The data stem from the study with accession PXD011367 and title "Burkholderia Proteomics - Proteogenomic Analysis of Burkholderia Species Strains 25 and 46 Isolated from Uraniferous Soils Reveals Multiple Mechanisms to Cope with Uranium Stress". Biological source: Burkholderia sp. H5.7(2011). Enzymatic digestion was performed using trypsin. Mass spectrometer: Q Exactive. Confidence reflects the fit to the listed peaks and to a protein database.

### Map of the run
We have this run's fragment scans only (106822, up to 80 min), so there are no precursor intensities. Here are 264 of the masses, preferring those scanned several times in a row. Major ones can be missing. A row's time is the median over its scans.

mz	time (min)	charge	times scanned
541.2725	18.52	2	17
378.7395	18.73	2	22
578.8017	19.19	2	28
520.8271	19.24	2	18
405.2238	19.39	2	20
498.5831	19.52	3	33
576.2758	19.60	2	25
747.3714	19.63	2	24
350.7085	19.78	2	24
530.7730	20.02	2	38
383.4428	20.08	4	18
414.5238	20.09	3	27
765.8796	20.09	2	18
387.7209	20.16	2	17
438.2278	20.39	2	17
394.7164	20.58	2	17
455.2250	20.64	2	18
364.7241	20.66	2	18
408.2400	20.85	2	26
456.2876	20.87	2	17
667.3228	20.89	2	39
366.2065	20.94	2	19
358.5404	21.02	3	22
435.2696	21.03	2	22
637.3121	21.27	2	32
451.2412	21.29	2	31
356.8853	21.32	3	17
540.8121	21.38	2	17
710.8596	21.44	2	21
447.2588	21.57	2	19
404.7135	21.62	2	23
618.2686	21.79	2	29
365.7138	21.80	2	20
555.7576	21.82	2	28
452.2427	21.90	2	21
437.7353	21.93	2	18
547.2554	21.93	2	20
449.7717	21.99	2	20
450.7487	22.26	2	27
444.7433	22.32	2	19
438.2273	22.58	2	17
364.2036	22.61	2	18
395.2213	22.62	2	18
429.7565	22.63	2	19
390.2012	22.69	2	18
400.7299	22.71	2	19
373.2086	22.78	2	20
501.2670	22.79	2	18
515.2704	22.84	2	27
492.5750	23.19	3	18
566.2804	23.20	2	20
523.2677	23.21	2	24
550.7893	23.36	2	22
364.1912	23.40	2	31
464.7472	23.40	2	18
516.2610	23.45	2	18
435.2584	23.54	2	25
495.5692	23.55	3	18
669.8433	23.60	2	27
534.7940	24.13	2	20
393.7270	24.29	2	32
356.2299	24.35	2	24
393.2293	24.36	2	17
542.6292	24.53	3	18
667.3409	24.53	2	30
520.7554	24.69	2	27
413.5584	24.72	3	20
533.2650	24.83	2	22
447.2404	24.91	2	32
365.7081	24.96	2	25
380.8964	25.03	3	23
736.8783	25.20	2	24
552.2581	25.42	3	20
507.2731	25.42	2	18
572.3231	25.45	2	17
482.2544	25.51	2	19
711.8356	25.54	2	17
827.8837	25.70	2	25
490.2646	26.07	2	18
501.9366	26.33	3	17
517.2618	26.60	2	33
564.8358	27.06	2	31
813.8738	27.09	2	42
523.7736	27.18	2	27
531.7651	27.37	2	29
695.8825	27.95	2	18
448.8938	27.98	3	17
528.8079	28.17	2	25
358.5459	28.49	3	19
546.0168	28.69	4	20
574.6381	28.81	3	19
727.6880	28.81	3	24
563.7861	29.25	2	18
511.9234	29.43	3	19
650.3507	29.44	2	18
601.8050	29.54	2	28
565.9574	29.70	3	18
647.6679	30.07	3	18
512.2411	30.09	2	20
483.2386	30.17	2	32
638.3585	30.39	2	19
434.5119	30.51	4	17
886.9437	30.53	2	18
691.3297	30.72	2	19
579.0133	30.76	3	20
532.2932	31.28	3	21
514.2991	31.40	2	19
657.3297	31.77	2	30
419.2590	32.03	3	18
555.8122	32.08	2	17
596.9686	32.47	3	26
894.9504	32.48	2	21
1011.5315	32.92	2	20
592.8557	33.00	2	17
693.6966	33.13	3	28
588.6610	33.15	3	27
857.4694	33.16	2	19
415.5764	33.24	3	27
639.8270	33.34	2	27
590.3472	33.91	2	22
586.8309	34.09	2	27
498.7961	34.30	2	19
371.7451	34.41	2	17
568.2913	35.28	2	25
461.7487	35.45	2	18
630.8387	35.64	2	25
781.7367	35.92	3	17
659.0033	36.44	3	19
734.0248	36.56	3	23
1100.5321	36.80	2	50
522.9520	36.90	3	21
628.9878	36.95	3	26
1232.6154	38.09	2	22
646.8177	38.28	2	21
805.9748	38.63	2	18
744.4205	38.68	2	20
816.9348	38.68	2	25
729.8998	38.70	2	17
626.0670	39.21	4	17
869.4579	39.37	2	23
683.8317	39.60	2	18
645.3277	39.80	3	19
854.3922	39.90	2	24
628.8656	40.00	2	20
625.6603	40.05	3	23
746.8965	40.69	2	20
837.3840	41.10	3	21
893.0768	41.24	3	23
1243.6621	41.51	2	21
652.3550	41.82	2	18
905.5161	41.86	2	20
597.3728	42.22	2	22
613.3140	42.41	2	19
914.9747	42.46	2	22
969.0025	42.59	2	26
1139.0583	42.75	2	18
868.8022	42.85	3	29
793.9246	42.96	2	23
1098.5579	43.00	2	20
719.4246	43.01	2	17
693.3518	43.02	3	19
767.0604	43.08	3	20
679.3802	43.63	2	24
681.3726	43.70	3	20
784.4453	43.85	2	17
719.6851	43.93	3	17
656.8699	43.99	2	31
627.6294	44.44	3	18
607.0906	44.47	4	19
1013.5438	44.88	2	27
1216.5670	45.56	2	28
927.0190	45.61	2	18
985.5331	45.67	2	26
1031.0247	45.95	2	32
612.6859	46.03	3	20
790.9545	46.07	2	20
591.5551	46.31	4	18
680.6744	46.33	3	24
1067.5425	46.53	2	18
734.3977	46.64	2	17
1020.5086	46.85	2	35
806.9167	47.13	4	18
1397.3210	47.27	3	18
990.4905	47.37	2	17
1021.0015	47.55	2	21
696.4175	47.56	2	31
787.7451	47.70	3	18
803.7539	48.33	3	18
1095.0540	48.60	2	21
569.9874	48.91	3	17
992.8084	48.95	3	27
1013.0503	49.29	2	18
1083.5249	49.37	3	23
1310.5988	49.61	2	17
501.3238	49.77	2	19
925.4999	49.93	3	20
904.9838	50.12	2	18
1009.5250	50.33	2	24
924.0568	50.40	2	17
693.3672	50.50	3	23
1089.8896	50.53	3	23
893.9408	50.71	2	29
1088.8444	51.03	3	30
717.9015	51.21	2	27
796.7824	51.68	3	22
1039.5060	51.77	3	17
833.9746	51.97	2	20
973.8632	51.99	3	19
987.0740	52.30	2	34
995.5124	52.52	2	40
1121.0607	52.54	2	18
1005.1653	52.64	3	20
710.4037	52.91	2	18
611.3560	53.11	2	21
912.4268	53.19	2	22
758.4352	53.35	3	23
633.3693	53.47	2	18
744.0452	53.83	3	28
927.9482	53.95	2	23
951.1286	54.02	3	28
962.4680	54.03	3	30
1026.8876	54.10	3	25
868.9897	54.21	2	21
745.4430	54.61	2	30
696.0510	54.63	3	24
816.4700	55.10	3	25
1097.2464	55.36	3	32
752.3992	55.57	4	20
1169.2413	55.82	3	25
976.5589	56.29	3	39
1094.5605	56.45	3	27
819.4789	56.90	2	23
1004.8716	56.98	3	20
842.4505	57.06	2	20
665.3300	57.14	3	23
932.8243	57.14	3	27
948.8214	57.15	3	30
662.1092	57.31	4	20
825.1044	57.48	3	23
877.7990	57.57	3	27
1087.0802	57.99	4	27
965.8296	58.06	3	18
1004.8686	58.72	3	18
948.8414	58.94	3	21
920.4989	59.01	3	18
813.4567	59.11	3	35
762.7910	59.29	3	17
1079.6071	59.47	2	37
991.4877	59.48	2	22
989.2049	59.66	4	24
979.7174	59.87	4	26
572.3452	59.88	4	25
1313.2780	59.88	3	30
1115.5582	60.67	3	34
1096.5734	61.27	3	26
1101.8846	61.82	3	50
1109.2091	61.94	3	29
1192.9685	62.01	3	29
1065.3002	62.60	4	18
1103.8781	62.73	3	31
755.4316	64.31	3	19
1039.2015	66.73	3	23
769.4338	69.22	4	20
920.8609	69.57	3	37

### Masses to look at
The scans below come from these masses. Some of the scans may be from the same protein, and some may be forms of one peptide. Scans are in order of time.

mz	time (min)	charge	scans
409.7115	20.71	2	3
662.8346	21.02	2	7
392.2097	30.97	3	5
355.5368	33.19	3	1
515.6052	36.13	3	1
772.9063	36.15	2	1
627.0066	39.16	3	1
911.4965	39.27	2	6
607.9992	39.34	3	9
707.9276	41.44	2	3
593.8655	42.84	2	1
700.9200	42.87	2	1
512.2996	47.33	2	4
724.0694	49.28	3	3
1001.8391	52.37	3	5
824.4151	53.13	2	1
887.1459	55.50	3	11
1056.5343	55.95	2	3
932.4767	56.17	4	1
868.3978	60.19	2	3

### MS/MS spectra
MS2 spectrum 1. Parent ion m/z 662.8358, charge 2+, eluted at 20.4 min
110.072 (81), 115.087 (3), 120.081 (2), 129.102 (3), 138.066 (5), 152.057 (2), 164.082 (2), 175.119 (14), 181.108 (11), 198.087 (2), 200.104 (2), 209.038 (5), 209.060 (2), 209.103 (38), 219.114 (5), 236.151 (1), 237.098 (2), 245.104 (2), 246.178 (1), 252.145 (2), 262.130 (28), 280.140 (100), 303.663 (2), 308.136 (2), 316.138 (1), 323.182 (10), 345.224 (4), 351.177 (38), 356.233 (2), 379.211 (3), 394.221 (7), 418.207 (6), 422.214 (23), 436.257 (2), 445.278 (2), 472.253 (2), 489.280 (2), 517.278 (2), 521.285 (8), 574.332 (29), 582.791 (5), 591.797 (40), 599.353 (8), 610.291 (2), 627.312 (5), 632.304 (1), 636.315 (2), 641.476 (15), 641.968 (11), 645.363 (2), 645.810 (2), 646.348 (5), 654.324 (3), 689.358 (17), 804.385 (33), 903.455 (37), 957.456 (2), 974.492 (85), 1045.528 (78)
Fragment assignments:
175.119  y_1 +R
489.280  y_4 +KGE
689.358  y_6 +AE
1045.528  y_10
591.797  y_11++ +H
627.312  y_12++ +A
280.140  b_3 +AAH
379.211  b_4 +V
636.315  b_7 +DAA
472.253  y_4-NH3
582.791  y_11-H2O++
262.130  b_3-H2O
115.087  a_2
252.145  a_3
654.324  p-NH3++
181.108  int(AH-CO)
209.103  int(AH)
110.072  H immonium
Peptide: AAHVDAAAEKGER
Confidence: very strong

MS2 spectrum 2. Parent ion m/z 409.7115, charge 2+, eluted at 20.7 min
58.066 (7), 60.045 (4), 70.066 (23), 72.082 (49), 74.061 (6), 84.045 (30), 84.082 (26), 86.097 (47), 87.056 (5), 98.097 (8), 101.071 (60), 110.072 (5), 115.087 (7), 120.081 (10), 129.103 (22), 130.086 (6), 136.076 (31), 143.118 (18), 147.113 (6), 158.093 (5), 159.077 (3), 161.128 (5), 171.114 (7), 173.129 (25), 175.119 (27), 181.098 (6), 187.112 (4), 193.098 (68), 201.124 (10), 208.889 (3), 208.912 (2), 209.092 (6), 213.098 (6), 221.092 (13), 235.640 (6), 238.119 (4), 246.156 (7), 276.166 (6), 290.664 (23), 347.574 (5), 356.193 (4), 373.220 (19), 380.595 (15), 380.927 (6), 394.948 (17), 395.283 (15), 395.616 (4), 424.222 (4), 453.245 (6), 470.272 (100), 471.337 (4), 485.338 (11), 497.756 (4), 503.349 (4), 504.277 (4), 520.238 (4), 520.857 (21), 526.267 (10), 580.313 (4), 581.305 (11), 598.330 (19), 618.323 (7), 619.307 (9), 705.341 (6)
Fragment assignments:
175.119  y_1 +R
276.166  y_2 +T
373.220  y_3 +P
470.272  y_4 +P
235.640  y_4++
598.330  y_5 +Q
221.092  b_2 +GY
158.093  y_1-NH3
356.193  y_3-NH3
453.245  y_4-NH3
581.305  y_5-NH3
290.664  y_5-H2O++
193.098  a_2
424.222  int(QPPT)
70.066  P immonium
74.061  T immonium
84.045  Q-NH3 immonium
101.071  Q immonium
136.076  Y immonium
Peptide: GYQPPTR
Confidence: very strong

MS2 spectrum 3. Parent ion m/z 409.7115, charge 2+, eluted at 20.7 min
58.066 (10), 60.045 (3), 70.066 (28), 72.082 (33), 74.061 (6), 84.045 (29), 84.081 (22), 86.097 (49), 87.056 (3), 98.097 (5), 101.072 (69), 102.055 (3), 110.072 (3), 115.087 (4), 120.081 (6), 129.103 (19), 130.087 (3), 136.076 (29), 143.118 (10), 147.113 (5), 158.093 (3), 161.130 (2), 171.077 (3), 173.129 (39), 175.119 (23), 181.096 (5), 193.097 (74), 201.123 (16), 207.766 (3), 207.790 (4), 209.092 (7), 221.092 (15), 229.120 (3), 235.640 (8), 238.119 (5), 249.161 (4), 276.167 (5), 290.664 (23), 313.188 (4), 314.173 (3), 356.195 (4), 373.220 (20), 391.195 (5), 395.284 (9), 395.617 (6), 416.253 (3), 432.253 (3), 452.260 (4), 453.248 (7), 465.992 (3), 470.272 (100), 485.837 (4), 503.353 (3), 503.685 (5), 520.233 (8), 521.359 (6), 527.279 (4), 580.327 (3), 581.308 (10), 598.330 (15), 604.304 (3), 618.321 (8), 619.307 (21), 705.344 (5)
Same precursor as scan 2 and at about the same time. Recurring here: that scan's b_2, y_1, y_2, y_3, y_4, y_4++ and y_5.
Fragment assignments:
175.119  y_1 +R
276.167  y_2 +T
373.220  y_3 +P
470.272  y_4 +P
235.640  y_4++
598.330  y_5 +Q
221.092  b_2 +GY
158.093  y_1-NH3
356.195  y_3-NH3
452.260  y_4-H2O
453.248  y_4-NH3
581.308  y_5-NH3
290.664  y_5-H2O++
193.097  a_2
70.066  P immonium
74.061  T immonium
84.045  Q-NH3 immonium
101.072  Q immonium
136.076  Y immonium
Peptide: GYQPPTR
Confidence: very strong

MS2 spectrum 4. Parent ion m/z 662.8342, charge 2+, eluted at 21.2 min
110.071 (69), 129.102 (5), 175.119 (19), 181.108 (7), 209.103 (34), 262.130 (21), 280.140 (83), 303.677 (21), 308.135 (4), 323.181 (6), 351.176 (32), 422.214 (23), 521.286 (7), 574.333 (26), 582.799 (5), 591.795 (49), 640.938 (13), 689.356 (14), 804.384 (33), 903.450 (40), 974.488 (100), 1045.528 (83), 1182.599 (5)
Same precursor as scan 1. Shared peaks include that scan's b_3, y_1, y_6, y_10 and y_11++.
Fragment assignments:
175.119  y_1 +R
689.356  y_6
1045.528  y_10
1182.599  y_11 +H
591.795  y_11++
280.140  b_3 +AAH
582.799  y_11-H2O++
262.130  b_3-H2O
181.108  int(AH-CO)
209.103  int(AH)
110.071  H immonium
Peptide: AAHVDAAAEKGER
Confidence: strong

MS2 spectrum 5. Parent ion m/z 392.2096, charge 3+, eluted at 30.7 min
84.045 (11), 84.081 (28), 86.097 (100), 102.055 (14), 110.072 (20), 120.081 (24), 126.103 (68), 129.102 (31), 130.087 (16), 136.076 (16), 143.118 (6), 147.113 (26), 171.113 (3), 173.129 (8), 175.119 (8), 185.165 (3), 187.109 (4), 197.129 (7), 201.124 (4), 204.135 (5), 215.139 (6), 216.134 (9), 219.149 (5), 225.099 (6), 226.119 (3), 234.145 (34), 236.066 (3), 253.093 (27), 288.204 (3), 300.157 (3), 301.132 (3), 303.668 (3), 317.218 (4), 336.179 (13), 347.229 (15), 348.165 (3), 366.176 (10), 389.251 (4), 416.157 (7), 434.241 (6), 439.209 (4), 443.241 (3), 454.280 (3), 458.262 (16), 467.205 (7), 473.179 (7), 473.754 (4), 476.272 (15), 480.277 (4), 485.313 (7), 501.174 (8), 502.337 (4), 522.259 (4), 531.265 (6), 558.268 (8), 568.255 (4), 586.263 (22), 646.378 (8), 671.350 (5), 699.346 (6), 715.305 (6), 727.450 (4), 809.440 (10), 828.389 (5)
Fragment assignments:
147.113  y_1 +K
234.145  y_2 +S
347.229  y_3 +L
476.272  y_4 +E
646.378  y_6 +GI
809.440  y_7 +Y
473.754  y_8++ +H
531.265  y_9++ +D
366.176  b_3 +LDH
586.263  b_5 +YG
699.346  b_6 +I
828.389  b_7 +E
129.102  y_1-H2O
130.087  y_1-NH3
216.134  y_2-H2O
458.262  y_4-H2O
522.259  y_9-H2O++
348.165  b_3-H2O
568.255  b_5-H2O
201.124  a_2
558.268  a_5
671.350  a_6
143.118  int(GI-CO)
171.113  int(GI)
225.099  int(DH-CO)
253.093  int(DH)
300.157  int(GIE)
301.132  int(HY)
416.157  int(DHY)
473.179  int(DHYG)
84.045  E-H2O immonium
84.081  K-NH3 immonium
86.097  L/I immonium
102.055  E immonium
110.072  H immonium
136.076  Y immonium
Peptide: LDHYGIELSK
Confidence: very strong

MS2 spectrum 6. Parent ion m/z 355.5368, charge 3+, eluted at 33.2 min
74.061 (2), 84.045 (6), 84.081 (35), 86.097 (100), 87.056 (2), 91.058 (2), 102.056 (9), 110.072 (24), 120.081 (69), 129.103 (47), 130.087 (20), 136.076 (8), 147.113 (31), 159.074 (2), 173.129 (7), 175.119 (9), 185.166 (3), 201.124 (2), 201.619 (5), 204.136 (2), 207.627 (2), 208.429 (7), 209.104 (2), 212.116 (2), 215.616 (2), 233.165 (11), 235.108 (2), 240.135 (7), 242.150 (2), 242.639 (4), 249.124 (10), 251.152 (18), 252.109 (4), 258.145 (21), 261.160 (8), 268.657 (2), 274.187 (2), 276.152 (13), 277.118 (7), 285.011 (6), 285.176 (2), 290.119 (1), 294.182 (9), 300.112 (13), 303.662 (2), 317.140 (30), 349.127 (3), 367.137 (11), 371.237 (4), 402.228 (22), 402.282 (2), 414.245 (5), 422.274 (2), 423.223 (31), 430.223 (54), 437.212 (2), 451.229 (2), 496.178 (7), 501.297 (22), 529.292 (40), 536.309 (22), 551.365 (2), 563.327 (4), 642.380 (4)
Fragment assignments:
147.113  y_1 +K
74.061  y_1++
276.152  y_2 +E
423.223  y_3 +F
212.116  y_3++
536.309  y_4 +L
268.657  y_4++
317.140  b_2 +C(cam)R
159.074  b_2++
430.223  b_3 +L
215.616  b_3++
529.292  b_4 +V
642.380  b_5 +L
129.103  y_1-H2O
130.087  y_1-NH3
258.145  y_2-H2O
300.112  b_2-NH3
451.229  b_7-NH3++
402.228  a_3
501.297  a_4
233.165  int(LF-CO)
249.124  int(FE-CO)
261.160  int(LF)
277.118  int(FE)
84.045  E-H2O immonium
84.081  K-NH3 immonium
86.097  L/I immonium
102.056  E immonium
120.081  F immonium
Peptide: C(cam)RLVLFEK
Confidence: very strong

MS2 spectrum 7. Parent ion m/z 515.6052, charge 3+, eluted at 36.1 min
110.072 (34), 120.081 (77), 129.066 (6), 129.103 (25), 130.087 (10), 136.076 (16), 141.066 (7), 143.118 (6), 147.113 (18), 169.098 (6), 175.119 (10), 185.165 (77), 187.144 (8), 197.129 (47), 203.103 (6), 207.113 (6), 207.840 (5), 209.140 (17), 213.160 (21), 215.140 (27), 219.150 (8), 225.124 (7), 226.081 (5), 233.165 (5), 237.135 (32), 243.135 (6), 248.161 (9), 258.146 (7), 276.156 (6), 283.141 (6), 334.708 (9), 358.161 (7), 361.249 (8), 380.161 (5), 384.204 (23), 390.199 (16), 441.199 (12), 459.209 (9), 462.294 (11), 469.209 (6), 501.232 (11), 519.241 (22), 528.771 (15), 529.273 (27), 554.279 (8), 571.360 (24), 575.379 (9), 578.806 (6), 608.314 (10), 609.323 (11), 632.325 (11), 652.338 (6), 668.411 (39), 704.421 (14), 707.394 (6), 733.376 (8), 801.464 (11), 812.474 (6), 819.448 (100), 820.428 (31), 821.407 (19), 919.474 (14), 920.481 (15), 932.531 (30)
Fragment assignments:
147.113  y_1 +K
276.156  y_2 +E
519.241  y_4 +EN
632.325  y_5 +L
733.376  y_6 +T
919.474  y_8 +VS
528.771  y_9++ +H
243.135  b_2 +EL
390.199  b_3 +F
129.103  y_1-H2O
130.087  y_1-NH3
258.146  y_2-H2O
501.232  y_4-H2O
225.124  b_2-H2O
608.314  b_5-H2O
707.394  b_6-H2O
215.140  a_2
384.204  int(FVH)
110.072  H immonium
120.081  F immonium
920.481  y_8 M+1
Peptide: ELFVHVSTLENEK
Confidence: very strong
Looks chimeric with: VLDELTLTK, 2+, precursor 516.30. Ions: b_2 213.160, y_2 248.161, y_4 462.294, y_5 575.379, y_6 704.421, y_7 819.448, y_8 932.531

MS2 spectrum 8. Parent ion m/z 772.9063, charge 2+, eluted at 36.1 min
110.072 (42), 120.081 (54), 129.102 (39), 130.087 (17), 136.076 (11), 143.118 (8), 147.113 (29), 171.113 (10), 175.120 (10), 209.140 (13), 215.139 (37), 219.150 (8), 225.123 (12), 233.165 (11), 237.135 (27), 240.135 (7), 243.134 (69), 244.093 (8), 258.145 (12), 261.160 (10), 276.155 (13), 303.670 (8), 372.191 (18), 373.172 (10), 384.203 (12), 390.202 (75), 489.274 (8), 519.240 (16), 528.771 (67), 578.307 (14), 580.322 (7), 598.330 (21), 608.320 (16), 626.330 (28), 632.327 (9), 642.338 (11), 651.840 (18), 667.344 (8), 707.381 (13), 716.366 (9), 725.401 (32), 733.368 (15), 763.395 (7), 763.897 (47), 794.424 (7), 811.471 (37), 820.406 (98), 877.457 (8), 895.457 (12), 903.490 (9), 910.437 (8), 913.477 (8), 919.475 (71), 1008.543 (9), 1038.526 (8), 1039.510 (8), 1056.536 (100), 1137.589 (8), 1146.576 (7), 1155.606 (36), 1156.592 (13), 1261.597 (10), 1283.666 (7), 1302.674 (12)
The same neutral mass as scan 7, in a different charge state and at about the same time. Shared peaks include that scan's b_3, y_1, y_2, y_4, y_5, y_6, y_8 and y_9++.
Fragment assignments:
147.113  y_1 +K
276.155  y_2 +E
519.240  y_4 +EN
632.327  y_5 +L
733.368  y_6 +T
820.406  y_7 +S
919.475  y_8 +V
1056.536  y_9 +H
528.771  y_9++
1302.674  y_11 +FV
651.840  y_11++
243.134  b_2 +EL
390.202  b_3 +F
489.274  b_4 +V
626.330  b_5 +H
725.401  b_6 +V
913.477  b_8 +ST
1155.606  b_10 +LE
578.307  b_10++
129.102  y_1-H2O
130.087  y_1-NH3
258.145  y_2-H2O
373.172  y_3-NH3
1038.526  y_9-H2O
1039.510  y_9-NH3
225.123  b_2-H2O
372.191  b_3-H2O
608.320  b_5-H2O
707.381  b_6-H2O
794.424  b_7-H2O
1008.543  b_9-H2O
1137.589  b_10-H2O
215.139  a_2
763.897  p-H2O++
209.140  int(VH-CO)
233.165  int(LF-CO)
237.135  int(VH)
244.093  int(EN)
261.160  int(LF)
384.203  int(FVH)
110.072  H immonium
120.081  F immonium
Peptide: ELFVHVSTLENEK
Confidence: very strong

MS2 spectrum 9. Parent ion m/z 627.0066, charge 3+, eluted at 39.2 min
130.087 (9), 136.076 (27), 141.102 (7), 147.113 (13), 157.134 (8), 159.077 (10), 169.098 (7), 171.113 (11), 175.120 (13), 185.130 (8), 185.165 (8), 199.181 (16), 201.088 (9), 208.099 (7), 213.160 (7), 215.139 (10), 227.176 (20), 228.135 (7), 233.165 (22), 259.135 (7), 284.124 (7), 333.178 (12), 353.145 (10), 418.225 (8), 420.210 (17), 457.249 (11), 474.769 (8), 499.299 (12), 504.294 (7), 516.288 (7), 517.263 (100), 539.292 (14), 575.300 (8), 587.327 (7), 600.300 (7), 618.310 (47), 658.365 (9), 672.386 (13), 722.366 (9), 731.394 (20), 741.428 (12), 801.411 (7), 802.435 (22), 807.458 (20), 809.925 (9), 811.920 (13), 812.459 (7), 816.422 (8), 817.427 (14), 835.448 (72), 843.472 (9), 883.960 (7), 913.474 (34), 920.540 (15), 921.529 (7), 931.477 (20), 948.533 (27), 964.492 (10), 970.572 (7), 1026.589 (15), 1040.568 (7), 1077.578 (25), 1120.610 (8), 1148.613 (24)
Fragment assignments:
147.113  y_1 +K
333.178  y_2 +E(cam)
420.210  y_3 +S
517.263  y_4 +P
259.135  y_4++
618.310  y_5 +T
731.394  y_6 +L
802.435  y_7 +A
931.477  y_8 +E
809.925  y_14++
504.294  b_4
672.386  b_6 +PA
835.448  b_7 +Y
418.225  b_7++
948.533  b_8 +I
474.769  b_8++
1077.578  b_9 +E
539.292  b_9++
1148.613  b_10 +A
130.087  y_1-NH3
600.300  y_5-H2O
913.474  y_8-H2O
801.411  y_14-NH3++
233.165  a_2
807.458  a_7
920.540  a_8
1120.610  a_10
141.102  int(PA-CO)
157.134  int(AL-CO)
169.098  int(PA)
185.130  int(AL)
201.088  int(EA)
215.139  int(LT)
136.076  Y immonium
Peptide: IFSRPAYIEALTPSE(cam)K
Confidence: strong

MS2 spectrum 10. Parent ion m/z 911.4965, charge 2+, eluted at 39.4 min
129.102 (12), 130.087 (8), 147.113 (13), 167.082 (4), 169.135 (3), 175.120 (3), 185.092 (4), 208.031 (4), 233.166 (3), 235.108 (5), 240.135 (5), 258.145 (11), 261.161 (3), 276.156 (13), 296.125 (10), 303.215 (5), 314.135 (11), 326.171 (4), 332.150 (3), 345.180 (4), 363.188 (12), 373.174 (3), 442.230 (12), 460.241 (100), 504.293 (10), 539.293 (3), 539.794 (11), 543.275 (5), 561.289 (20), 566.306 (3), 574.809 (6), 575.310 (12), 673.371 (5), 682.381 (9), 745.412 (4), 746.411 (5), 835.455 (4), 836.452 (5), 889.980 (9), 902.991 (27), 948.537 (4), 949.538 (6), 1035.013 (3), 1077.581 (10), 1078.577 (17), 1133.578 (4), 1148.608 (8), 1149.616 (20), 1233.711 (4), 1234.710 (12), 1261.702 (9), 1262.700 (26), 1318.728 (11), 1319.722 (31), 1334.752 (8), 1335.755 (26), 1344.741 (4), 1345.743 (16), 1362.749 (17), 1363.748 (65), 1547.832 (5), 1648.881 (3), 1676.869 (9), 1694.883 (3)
Compared with scan 9, the neutral mass is about 57.02 Da lighter. Recurring here: scan 9's b_4, b_7, b_8, b_9, b_9++, b_10 and y_1. Shifted by that mass: scan 9's y_2 to 276.156, y_3 to 363.188, y_4 to 460.241, y_5 to 561.289, y_7 to 745.412.
Fragment assignments:
147.113  y_1 +K
276.156  y_2 +E
363.188  y_3 +S
460.241  y_4 +P
561.289  y_5 +T
745.412  y_7 +AL
261.161  b_2 +IF
504.293  b_4 +SR
835.455  b_7 +PAY
948.537  b_8 +I
1077.581  b_9 +E
539.293  b_9++
1148.608  b_10 +A
574.809  b_10++
1261.702  b_11 +L
1362.749  b_12 +T
129.102  y_1-H2O
130.087  y_1-NH3
258.145  y_2-H2O
345.180  y_3-H2O
442.230  y_4-H2O
543.275  y_5-H2O
1133.578  y_10-NH3
1344.741  b_12-H2O
673.371  b_12-NH3++
233.166  a_2
1233.711  a_11
1334.752  a_12
902.991  p-NH3++
167.082  int(PS-H2O)
185.092  int(PS)
235.108  int(FS)
296.125  int(PSE-H2O)
314.135  int(PSE)
Peptide: IFSRPAYIEALTPSEK
Confidence: very strong

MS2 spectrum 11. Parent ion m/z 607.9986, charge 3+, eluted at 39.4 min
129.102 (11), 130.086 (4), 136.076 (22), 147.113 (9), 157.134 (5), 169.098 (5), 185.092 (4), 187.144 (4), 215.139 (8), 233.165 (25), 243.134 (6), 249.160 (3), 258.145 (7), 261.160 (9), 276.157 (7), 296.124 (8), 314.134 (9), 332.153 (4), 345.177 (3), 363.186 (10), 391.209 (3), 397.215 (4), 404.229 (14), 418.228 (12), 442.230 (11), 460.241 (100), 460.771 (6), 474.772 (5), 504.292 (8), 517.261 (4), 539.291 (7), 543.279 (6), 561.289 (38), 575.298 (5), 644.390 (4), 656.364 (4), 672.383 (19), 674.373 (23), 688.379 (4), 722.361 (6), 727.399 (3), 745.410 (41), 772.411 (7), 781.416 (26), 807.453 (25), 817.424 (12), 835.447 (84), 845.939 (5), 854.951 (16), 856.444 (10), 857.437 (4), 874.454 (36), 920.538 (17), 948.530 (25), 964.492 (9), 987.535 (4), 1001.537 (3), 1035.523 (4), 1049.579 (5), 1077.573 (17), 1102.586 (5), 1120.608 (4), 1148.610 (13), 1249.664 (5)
Same neutral mass as scan 10, at another charge and at about the same time. The peaks in common include scan 10's b_9++, b_10, y_1, y_2, y_3, y_4, y_5 and y_7.
Fragment assignments:
147.113  y_1 +K
276.157  y_2 +E
363.186  y_3 +S
460.241  y_4 +P
561.289  y_5 +T
674.373  y_6 +L
745.410  y_7 +A
874.454  y_8 +E
987.535  y_9 +I
781.416  y_14++
854.951  y_15++ +F
261.160  b_2 +IF
504.292  b_4 +SR
672.383  b_6 +PA
835.447  b_7 +Y
418.228  b_7++
948.530  b_8 +I
474.772  b_8++
1077.573  b_9 +E
539.291  b_9++
1148.610  b_10 +A
129.102  y_1-H2O
130.086  y_1-NH3
258.145  y_2-H2O
345.177  y_3-H2O
442.230  y_4-H2O
543.279  y_5-H2O
656.364  y_6-H2O
727.399  y_7-H2O
856.444  y_8-H2O
772.411  y_14-H2O++
845.939  y_15-H2O++
233.165  a_2
644.390  a_6
807.453  a_7
920.538  a_8
1049.579  a_9
169.098  int(PA)
185.092  int(PS)
187.144  int(LT-CO)
215.139  int(LT)
243.134  int(IE)
296.124  int(PSE-H2O)
314.134  int(PSE)
391.209  int(FSR)
136.076  Y immonium
Peptide: IFSRPAYIEALTPSEK
Confidence: very strong

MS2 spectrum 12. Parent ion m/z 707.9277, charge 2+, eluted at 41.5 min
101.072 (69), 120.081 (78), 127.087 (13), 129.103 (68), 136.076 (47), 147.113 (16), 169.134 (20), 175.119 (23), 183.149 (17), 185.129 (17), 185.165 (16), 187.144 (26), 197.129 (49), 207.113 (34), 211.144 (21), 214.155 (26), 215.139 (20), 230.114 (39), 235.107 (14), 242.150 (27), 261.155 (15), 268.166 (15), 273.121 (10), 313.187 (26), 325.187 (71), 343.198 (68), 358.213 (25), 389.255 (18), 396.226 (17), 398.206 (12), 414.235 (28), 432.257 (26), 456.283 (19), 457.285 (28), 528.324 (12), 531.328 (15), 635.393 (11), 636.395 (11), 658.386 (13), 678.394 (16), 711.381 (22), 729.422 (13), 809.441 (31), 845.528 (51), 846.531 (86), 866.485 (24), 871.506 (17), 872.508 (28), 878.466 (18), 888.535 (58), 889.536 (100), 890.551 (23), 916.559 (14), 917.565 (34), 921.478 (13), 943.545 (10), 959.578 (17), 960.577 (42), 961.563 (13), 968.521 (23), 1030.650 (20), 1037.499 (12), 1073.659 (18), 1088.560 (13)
Fragment assignments:
147.113  y_1 +K
261.155  y_2 +N
432.257  y_3 +K(carb)
531.328  y_4 +V
678.394  y_5 +F
888.535  y_7 +PI
959.578  y_8 +A
215.139  b_2 +LT
343.198  b_3 +Q
456.283  b_4 +L
129.103  y_1-H2O
871.506  y_7-NH3
528.324  y_9-NH3++
197.129  b_2-H2O
325.187  b_3-H2O
187.144  a_2
313.187  int(QLA)
358.213  int(PIF)
414.235  int(TQLA)
457.285  int(PIFV)
101.072  Q immonium
120.081  F immonium
Peptide: LTQLAPIFVK(carb)NK
Confidence: strong

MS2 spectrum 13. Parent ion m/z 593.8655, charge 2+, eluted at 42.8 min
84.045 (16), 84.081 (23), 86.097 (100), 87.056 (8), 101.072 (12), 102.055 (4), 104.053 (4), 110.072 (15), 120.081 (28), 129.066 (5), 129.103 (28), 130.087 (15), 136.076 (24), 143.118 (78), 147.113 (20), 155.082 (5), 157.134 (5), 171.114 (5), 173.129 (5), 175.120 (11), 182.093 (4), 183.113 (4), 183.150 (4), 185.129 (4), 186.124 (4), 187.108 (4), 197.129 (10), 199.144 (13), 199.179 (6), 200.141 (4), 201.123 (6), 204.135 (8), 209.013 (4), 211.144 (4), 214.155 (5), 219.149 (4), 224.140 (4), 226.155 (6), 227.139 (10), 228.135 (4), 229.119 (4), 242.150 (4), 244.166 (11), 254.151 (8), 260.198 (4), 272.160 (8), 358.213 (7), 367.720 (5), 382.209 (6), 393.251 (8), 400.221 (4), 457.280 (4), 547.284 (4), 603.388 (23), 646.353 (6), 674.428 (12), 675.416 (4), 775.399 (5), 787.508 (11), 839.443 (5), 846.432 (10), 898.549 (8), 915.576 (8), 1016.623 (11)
Fragment assignments:
147.113  y_1 +K
393.251  y_3 +FV
603.388  y_5 +PI
674.428  y_6 +A
787.508  y_7 +L
915.576  y_8 +Q
1016.623  y_9 +T
171.114  b_1 +(cam)-L
272.160  b_2 +T
400.221  b_3 +Q
129.103  y_1-H2O
130.087  y_1-NH3
898.549  y_8-NH3
254.151  b_2-H2O
382.209  b_3-H2O
143.118  a_1
244.166  a_2
157.134  int(LA-CO)
183.150  int(PI-CO)
185.129  int(LA)
211.144  int(PI)
214.155  int(QL-CO)
242.150  int(QL)
358.213  int(PIF)
457.280  int(PIFV)
84.045  Q-NH3 immonium
84.081  K-NH3 immonium
86.097  L/I immonium
101.072  Q immonium
120.081  F immonium
Peptide: (cam)-LTQLAPIFVK
Confidence: strong

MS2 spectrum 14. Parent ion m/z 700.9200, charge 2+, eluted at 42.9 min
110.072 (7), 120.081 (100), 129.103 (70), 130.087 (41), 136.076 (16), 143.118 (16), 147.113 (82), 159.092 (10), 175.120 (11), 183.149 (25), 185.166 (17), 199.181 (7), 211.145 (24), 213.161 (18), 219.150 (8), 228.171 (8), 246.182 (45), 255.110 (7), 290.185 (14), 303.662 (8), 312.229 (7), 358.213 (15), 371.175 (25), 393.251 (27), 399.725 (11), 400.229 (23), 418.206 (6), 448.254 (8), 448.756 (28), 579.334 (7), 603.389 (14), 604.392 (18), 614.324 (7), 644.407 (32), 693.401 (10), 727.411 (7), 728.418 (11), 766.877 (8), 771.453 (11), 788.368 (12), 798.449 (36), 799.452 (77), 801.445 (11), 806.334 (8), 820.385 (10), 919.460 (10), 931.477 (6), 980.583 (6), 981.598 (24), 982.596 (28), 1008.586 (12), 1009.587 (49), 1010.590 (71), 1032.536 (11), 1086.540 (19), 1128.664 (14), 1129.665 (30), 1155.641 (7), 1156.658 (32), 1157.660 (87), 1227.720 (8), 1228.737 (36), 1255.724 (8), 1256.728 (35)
Against scan 13, this peptide measures about 214.11 Da heavier. Recurring here: scan 13's y_1, y_3 and y_5. Moved by the same mass: that scan's b_3 to 614.324 (b_5 here).
Fragment assignments:
147.113  y_1 +K
246.182  y_2 +V
393.251  y_3 +F
603.389  y_5 +PI
614.324  b_5
727.411  b_6 +L
798.449  b_7 +A
399.725  b_7++
448.254  b_8++ +P
1008.586  b_9 +I
129.103  y_1-H2O
130.087  y_1-NH3
228.171  y_2-H2O
255.110  b_2-NH3
358.213  int(PIF)
120.081  F immonium
Peptide: DRLTQLAPIFVK
Confidence: very strong

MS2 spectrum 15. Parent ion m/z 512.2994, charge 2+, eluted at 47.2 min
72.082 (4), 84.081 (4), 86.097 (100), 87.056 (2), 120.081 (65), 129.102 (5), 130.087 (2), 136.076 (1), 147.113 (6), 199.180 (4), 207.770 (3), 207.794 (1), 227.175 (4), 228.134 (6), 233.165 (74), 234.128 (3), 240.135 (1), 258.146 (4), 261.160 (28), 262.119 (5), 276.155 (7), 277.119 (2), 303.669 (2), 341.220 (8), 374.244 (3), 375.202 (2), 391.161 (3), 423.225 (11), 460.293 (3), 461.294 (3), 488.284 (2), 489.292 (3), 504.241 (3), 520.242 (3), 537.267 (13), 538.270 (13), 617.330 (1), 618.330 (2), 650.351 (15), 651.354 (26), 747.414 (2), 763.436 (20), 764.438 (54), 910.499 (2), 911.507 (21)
Fragment assignments:
147.113  y_1 +K
276.155  y_2 +E
423.225  y_3 +F
537.267  y_4 +N
650.351  y_5 +L
763.436  y_6 +L
910.499  y_7 +F
261.160  b_2 +LF
374.244  b_3 +L
129.102  y_1-H2O
130.087  y_1-NH3
258.146  y_2-H2O
520.242  y_4-NH3
233.165  a_2
199.180  int(LL-CO)
227.175  int(LL)
228.134  int(LN)
262.119  int(NF)
277.119  int(FE)
341.220  int(LLN)
375.202  int(LNF)
391.161  int(NFE)
488.284  int(FLLN)
84.081  K-NH3 immonium
86.097  L/I immonium
87.056  N immonium
120.081  F immonium
Peptide: LFLLNFEK
Confidence: very strong

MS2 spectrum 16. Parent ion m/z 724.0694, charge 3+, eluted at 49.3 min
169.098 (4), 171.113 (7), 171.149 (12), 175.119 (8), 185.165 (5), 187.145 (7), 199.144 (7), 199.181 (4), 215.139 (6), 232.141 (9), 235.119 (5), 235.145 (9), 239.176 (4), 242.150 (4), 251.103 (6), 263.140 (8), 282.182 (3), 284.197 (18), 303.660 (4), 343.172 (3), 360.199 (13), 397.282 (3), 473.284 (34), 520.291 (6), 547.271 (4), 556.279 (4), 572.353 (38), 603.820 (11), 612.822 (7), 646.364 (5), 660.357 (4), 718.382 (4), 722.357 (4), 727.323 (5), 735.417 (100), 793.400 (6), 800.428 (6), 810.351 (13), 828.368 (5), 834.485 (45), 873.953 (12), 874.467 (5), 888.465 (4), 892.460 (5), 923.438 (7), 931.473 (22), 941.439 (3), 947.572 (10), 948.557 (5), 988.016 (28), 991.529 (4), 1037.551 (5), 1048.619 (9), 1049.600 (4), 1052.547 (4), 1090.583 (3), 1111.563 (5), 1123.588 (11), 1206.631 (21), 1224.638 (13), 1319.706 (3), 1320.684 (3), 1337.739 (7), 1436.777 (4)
Fragment assignments: -
Peptide: no confident match

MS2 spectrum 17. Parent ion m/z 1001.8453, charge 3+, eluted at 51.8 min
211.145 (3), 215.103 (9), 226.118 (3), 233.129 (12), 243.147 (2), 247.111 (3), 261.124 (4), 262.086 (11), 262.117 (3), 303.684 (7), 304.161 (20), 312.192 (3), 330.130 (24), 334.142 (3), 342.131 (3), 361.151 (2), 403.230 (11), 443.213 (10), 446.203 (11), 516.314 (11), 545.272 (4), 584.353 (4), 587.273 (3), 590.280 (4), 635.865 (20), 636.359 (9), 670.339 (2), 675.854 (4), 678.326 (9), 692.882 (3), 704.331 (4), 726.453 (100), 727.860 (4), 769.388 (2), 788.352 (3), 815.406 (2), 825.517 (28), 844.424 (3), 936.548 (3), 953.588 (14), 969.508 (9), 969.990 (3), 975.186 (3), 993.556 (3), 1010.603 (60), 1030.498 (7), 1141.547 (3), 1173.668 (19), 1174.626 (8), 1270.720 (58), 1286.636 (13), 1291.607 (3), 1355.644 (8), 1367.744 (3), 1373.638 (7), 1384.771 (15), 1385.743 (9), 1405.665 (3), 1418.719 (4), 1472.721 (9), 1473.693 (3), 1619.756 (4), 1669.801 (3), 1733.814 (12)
Fragment assignments:
304.161  y_2 +ER
403.230  y_3 +V
516.314  y_4 +L
726.453  y_6 +PI
825.517  y_7 +V
953.588  y_8 +Q
1010.603  y_9 +G
1173.668  y_10 +Y
1270.720  y_11 +P
635.865  y_11++
1384.771  y_12 +N
692.882  y_12++
215.103  b_2 +DV
330.130  b_3 +D
443.213  b_4 +L
590.280  b_5 +F
704.331  b_6 +N
587.273  b_10++
1286.636  b_11 +I
1373.638  b_12 +S
1472.721  b_13 +V
1619.756  b_14 +M(ox)
1733.814  b_15 +N
936.548  y_8-NH3
993.556  y_9-NH3
1367.744  y_12-NH3
815.406  b_7-NH3
1355.644  b_12-H2O
678.326  b_12-H2O++
727.860  b_13-H2O++
1669.801  b_15-CH4SO
211.145  int(PI)
233.129  int(PY-CO)
243.147  int(NK)
247.111  int(VM(ox))
261.124  int(PY)
262.086  int(M(ox)N)
262.117  int(FN)
334.142  int(SVM(ox))
342.131  int(PED)
361.151  int(VM(ox)N)
446.203  int(PYGQ)
545.272  int(PYGQV)
Peptide: DVDLFNKPEDISVM(ox)NPYGQVPILVER
Confidence: very strong

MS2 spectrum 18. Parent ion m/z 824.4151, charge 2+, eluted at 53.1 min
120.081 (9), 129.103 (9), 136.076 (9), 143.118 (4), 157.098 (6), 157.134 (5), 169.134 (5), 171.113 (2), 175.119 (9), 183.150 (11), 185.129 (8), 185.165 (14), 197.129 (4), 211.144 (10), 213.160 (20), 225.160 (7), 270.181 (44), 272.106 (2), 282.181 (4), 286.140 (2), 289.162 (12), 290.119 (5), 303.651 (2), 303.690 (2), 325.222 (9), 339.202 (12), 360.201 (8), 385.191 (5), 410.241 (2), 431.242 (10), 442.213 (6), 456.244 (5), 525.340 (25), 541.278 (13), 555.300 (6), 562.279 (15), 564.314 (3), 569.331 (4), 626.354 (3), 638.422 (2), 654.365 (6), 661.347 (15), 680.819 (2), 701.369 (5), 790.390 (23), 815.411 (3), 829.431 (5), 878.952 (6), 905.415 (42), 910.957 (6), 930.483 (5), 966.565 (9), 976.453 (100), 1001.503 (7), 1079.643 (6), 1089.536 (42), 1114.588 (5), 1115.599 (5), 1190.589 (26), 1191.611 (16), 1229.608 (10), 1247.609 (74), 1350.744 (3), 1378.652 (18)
Fragment assignments:
175.119  y_1 +R
289.162  y_3 +GG
360.201  y_4 +A
431.242  y_5 +A
562.279  y_6 +M
661.347  y_7 +V
790.390  y_8 +E
905.415  y_9 +D
976.453  y_10 +A
1089.536  y_11 +I
1190.589  y_12 +T
1247.609  y_13 +G
1378.652  y_14 +M
157.098  b_2 +VG
270.181  b_3 +L
1229.608  y_13-H2O
680.819  y_14-H2O++
541.278  b_6-H2O
654.365  b_7-H2O
129.103  a_2
815.411  p-H2O++
143.118  int(GL-CO)
171.113  int(GL)
272.106  int(MGT-H2O)
290.119  int(MGT)
Peptide: VGLMGTIADEVMAAGGR
Confidence: very strong
Looks chimeric with: ALIGDVIAQELPPALK, 2+, precursor 824.49. Ions: b_2 185.129, y_5 525.340, b_6 569.331, y_6 638.422, y_9 966.565, y_10 1079.643

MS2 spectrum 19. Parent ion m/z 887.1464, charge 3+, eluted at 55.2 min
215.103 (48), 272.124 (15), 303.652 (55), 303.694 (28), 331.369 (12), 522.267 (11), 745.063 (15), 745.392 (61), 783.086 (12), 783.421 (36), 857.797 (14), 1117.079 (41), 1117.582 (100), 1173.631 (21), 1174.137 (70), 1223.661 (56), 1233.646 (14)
Fragment assignments: -
Peptide: unassigned

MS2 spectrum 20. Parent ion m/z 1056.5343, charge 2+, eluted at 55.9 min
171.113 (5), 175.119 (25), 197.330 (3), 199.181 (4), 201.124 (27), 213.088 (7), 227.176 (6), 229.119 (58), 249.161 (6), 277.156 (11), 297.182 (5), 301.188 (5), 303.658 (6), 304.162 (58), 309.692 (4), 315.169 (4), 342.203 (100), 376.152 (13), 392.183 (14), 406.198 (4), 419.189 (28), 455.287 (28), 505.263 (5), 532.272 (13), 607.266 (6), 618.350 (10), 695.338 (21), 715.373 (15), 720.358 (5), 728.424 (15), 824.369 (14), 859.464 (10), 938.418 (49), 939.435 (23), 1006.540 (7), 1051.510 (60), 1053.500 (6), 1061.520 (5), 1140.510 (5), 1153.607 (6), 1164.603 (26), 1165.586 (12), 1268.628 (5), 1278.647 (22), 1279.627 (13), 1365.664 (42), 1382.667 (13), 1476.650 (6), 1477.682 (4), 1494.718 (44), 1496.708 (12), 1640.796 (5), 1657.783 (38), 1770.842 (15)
Fragment assignments:
175.119  y_1 +R
304.162  y_2 +E
419.189  y_3 +D
532.272  y_4 +I
695.338  y_5 +Y
824.369  y_6 +E
938.418  y_7 +N
1051.510  y_8 +I
1164.603  y_9 +I
1278.647  y_10 +N
1365.664  y_11 +S
1494.718  y_12 +E
1657.783  y_13 +Y
1770.842  y_14 +L
229.119  b_2 +DL
342.203  b_3 +I
455.287  b_4 +L
618.350  b_5 +Y
1477.682  y_12-NH3
201.124  a_2
199.181  int(LI-CO)
227.176  int(LI)
249.161  int(LY-CO)
277.156  int(LY)
315.169  int(SNI)
392.183  int(YID)
406.198  int(LYE)
Peptide: DLILYESNIINEYIDER
Confidence: very strong

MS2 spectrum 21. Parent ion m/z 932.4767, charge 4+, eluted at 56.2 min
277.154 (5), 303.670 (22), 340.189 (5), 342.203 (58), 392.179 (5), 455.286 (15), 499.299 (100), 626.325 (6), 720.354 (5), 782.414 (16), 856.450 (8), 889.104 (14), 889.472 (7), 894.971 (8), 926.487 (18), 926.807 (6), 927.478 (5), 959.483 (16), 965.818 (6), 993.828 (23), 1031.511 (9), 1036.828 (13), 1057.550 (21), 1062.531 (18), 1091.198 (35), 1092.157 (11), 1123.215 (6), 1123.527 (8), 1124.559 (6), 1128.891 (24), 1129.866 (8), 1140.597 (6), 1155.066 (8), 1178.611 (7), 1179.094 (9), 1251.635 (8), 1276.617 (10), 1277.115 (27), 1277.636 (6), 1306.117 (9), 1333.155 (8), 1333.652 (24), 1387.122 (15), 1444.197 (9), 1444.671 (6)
Fragment assignments:
499.299  y_4
782.414  y_7 +PAD
1251.635  y_11
626.325  y_11++
894.971  y_15++
959.483  y_16++ +E
1155.066  y_19++ +YID
1276.617  y_21++ +NE
1333.155  y_22++ +I
889.104  y_22+++
926.807  y_23+++ +I
993.828  y_25+++ +SN
1036.828  y_26+++ +E
1091.198  y_27+++ +Y
1128.891  y_28+++ +L
342.203  b_3 +DLI
455.286  b_4 +L
1277.636  b_21-H2O++
277.154  int(LY)
392.179  int(YID)
1277.115  y_21++ M+1
1333.652  y_22++ M+1
Peptide: DLILYESNIINEYIDERFPHPQLMPADPVQR at M+1
Confidence: weak
Not ruled out: DLILYESN(deam)IINEYIDERFPHPQLMPADPVQR (very weak); DLILYESNIIN(deam)EYIDERFPHPQLMPADPVQR (very weak)

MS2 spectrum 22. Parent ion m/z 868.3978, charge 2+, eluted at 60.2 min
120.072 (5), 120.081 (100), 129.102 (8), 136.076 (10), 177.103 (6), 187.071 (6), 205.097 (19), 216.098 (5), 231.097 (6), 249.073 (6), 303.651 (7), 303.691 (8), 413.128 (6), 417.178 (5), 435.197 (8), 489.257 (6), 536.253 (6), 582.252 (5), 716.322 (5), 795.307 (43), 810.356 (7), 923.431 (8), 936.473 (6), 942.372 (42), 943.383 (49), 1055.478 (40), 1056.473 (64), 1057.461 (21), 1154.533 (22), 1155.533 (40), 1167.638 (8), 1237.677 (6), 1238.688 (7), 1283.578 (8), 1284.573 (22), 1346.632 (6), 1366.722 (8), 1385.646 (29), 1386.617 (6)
Fragment assignments: -
Peptide: none found

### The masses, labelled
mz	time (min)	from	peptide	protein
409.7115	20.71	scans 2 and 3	GYQPPTR	Cytokinin riboside 5'-monophosphate phosphoribohydrolase (A0A103QSS8)
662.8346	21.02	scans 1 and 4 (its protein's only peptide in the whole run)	AAHVDAAAEKGER	rnc (rests on one peptide)
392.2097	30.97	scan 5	LDHYGIELSK	Glutathione S-transferase (A0A081V0P2)
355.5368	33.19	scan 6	C(cam)RLVLFEK	Glutathione S-transferase (A0A081V0P2)
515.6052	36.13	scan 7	ELFVHVSTLENEK	Glutathione S-transferase (A0A081V0P2)
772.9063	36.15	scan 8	ELFVHVSTLENEK	Glutathione S-transferase (A0A081V0P2)
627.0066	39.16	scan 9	IFSRPAYIEALTPSE(cam)K	Glutathione S-transferase (A0A081V0P2)
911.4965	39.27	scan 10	IFSRPAYIEALTPSEK	Glutathione S-transferase (A0A081V0P2)
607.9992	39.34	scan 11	IFSRPAYIEALTPSEK	Glutathione S-transferase (A0A081V0P2)
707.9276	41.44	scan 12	LTQLAPIFVK(carb)NK	Glutathione S-transferase (A0A081V0P2)
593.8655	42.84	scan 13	(cam)-LTQLAPIFVK	Glutathione S-transferase (A0A081V0P2)
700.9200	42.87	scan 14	DRLTQLAPIFVK	Glutathione S-transferase (A0A081V0P2)
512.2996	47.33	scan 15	LFLLNFEK	Glutathione S-transferase (A0A081V0P2)
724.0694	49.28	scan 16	not assigned	-
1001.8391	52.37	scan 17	DVDLFNKPEDISVM(ox)NPYGQVPILVER	Glutathione S-transferase (A0A081V0P2)
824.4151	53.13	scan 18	VGLMGTIADEVMAAGGR	Cytokinin riboside 5'-monophosphate phosphoribohydrolase (A0A103QSS8)
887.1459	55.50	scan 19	not assigned	-
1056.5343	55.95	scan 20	DLILYESNIINEYIDER	Glutathione S-transferase (A0A081V0P2)
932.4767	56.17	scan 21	DLILYESNIINEYIDERFPHPQLMPADPVQR at M+1 (uncertain)	Glutathione S-transferase (A0A081V0P2)
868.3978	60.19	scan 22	not assigned	-

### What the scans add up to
- Scans 2, 3 and 18: 2 peptides of Cytokinin riboside 5'-monophosphate phosphoribohydrolase (WJ33_01215, A0A103QSS8, Burkholderia ubonensis). These scans cover residues 43-59 and 178-184 of its 193 residues.
- Scans 5, 6, 7, 8, 9, 10, 11, 12, 13, 14, 15, 17, 20 and 21: 11 peptides of Glutathione S-transferase (sspA_2, A0A081V0P2, Burkholderia cepacia). These scans cover residues 16-23, 31-87, 92-112, 129-142, 163-172 and 184-199 of its 203 residues.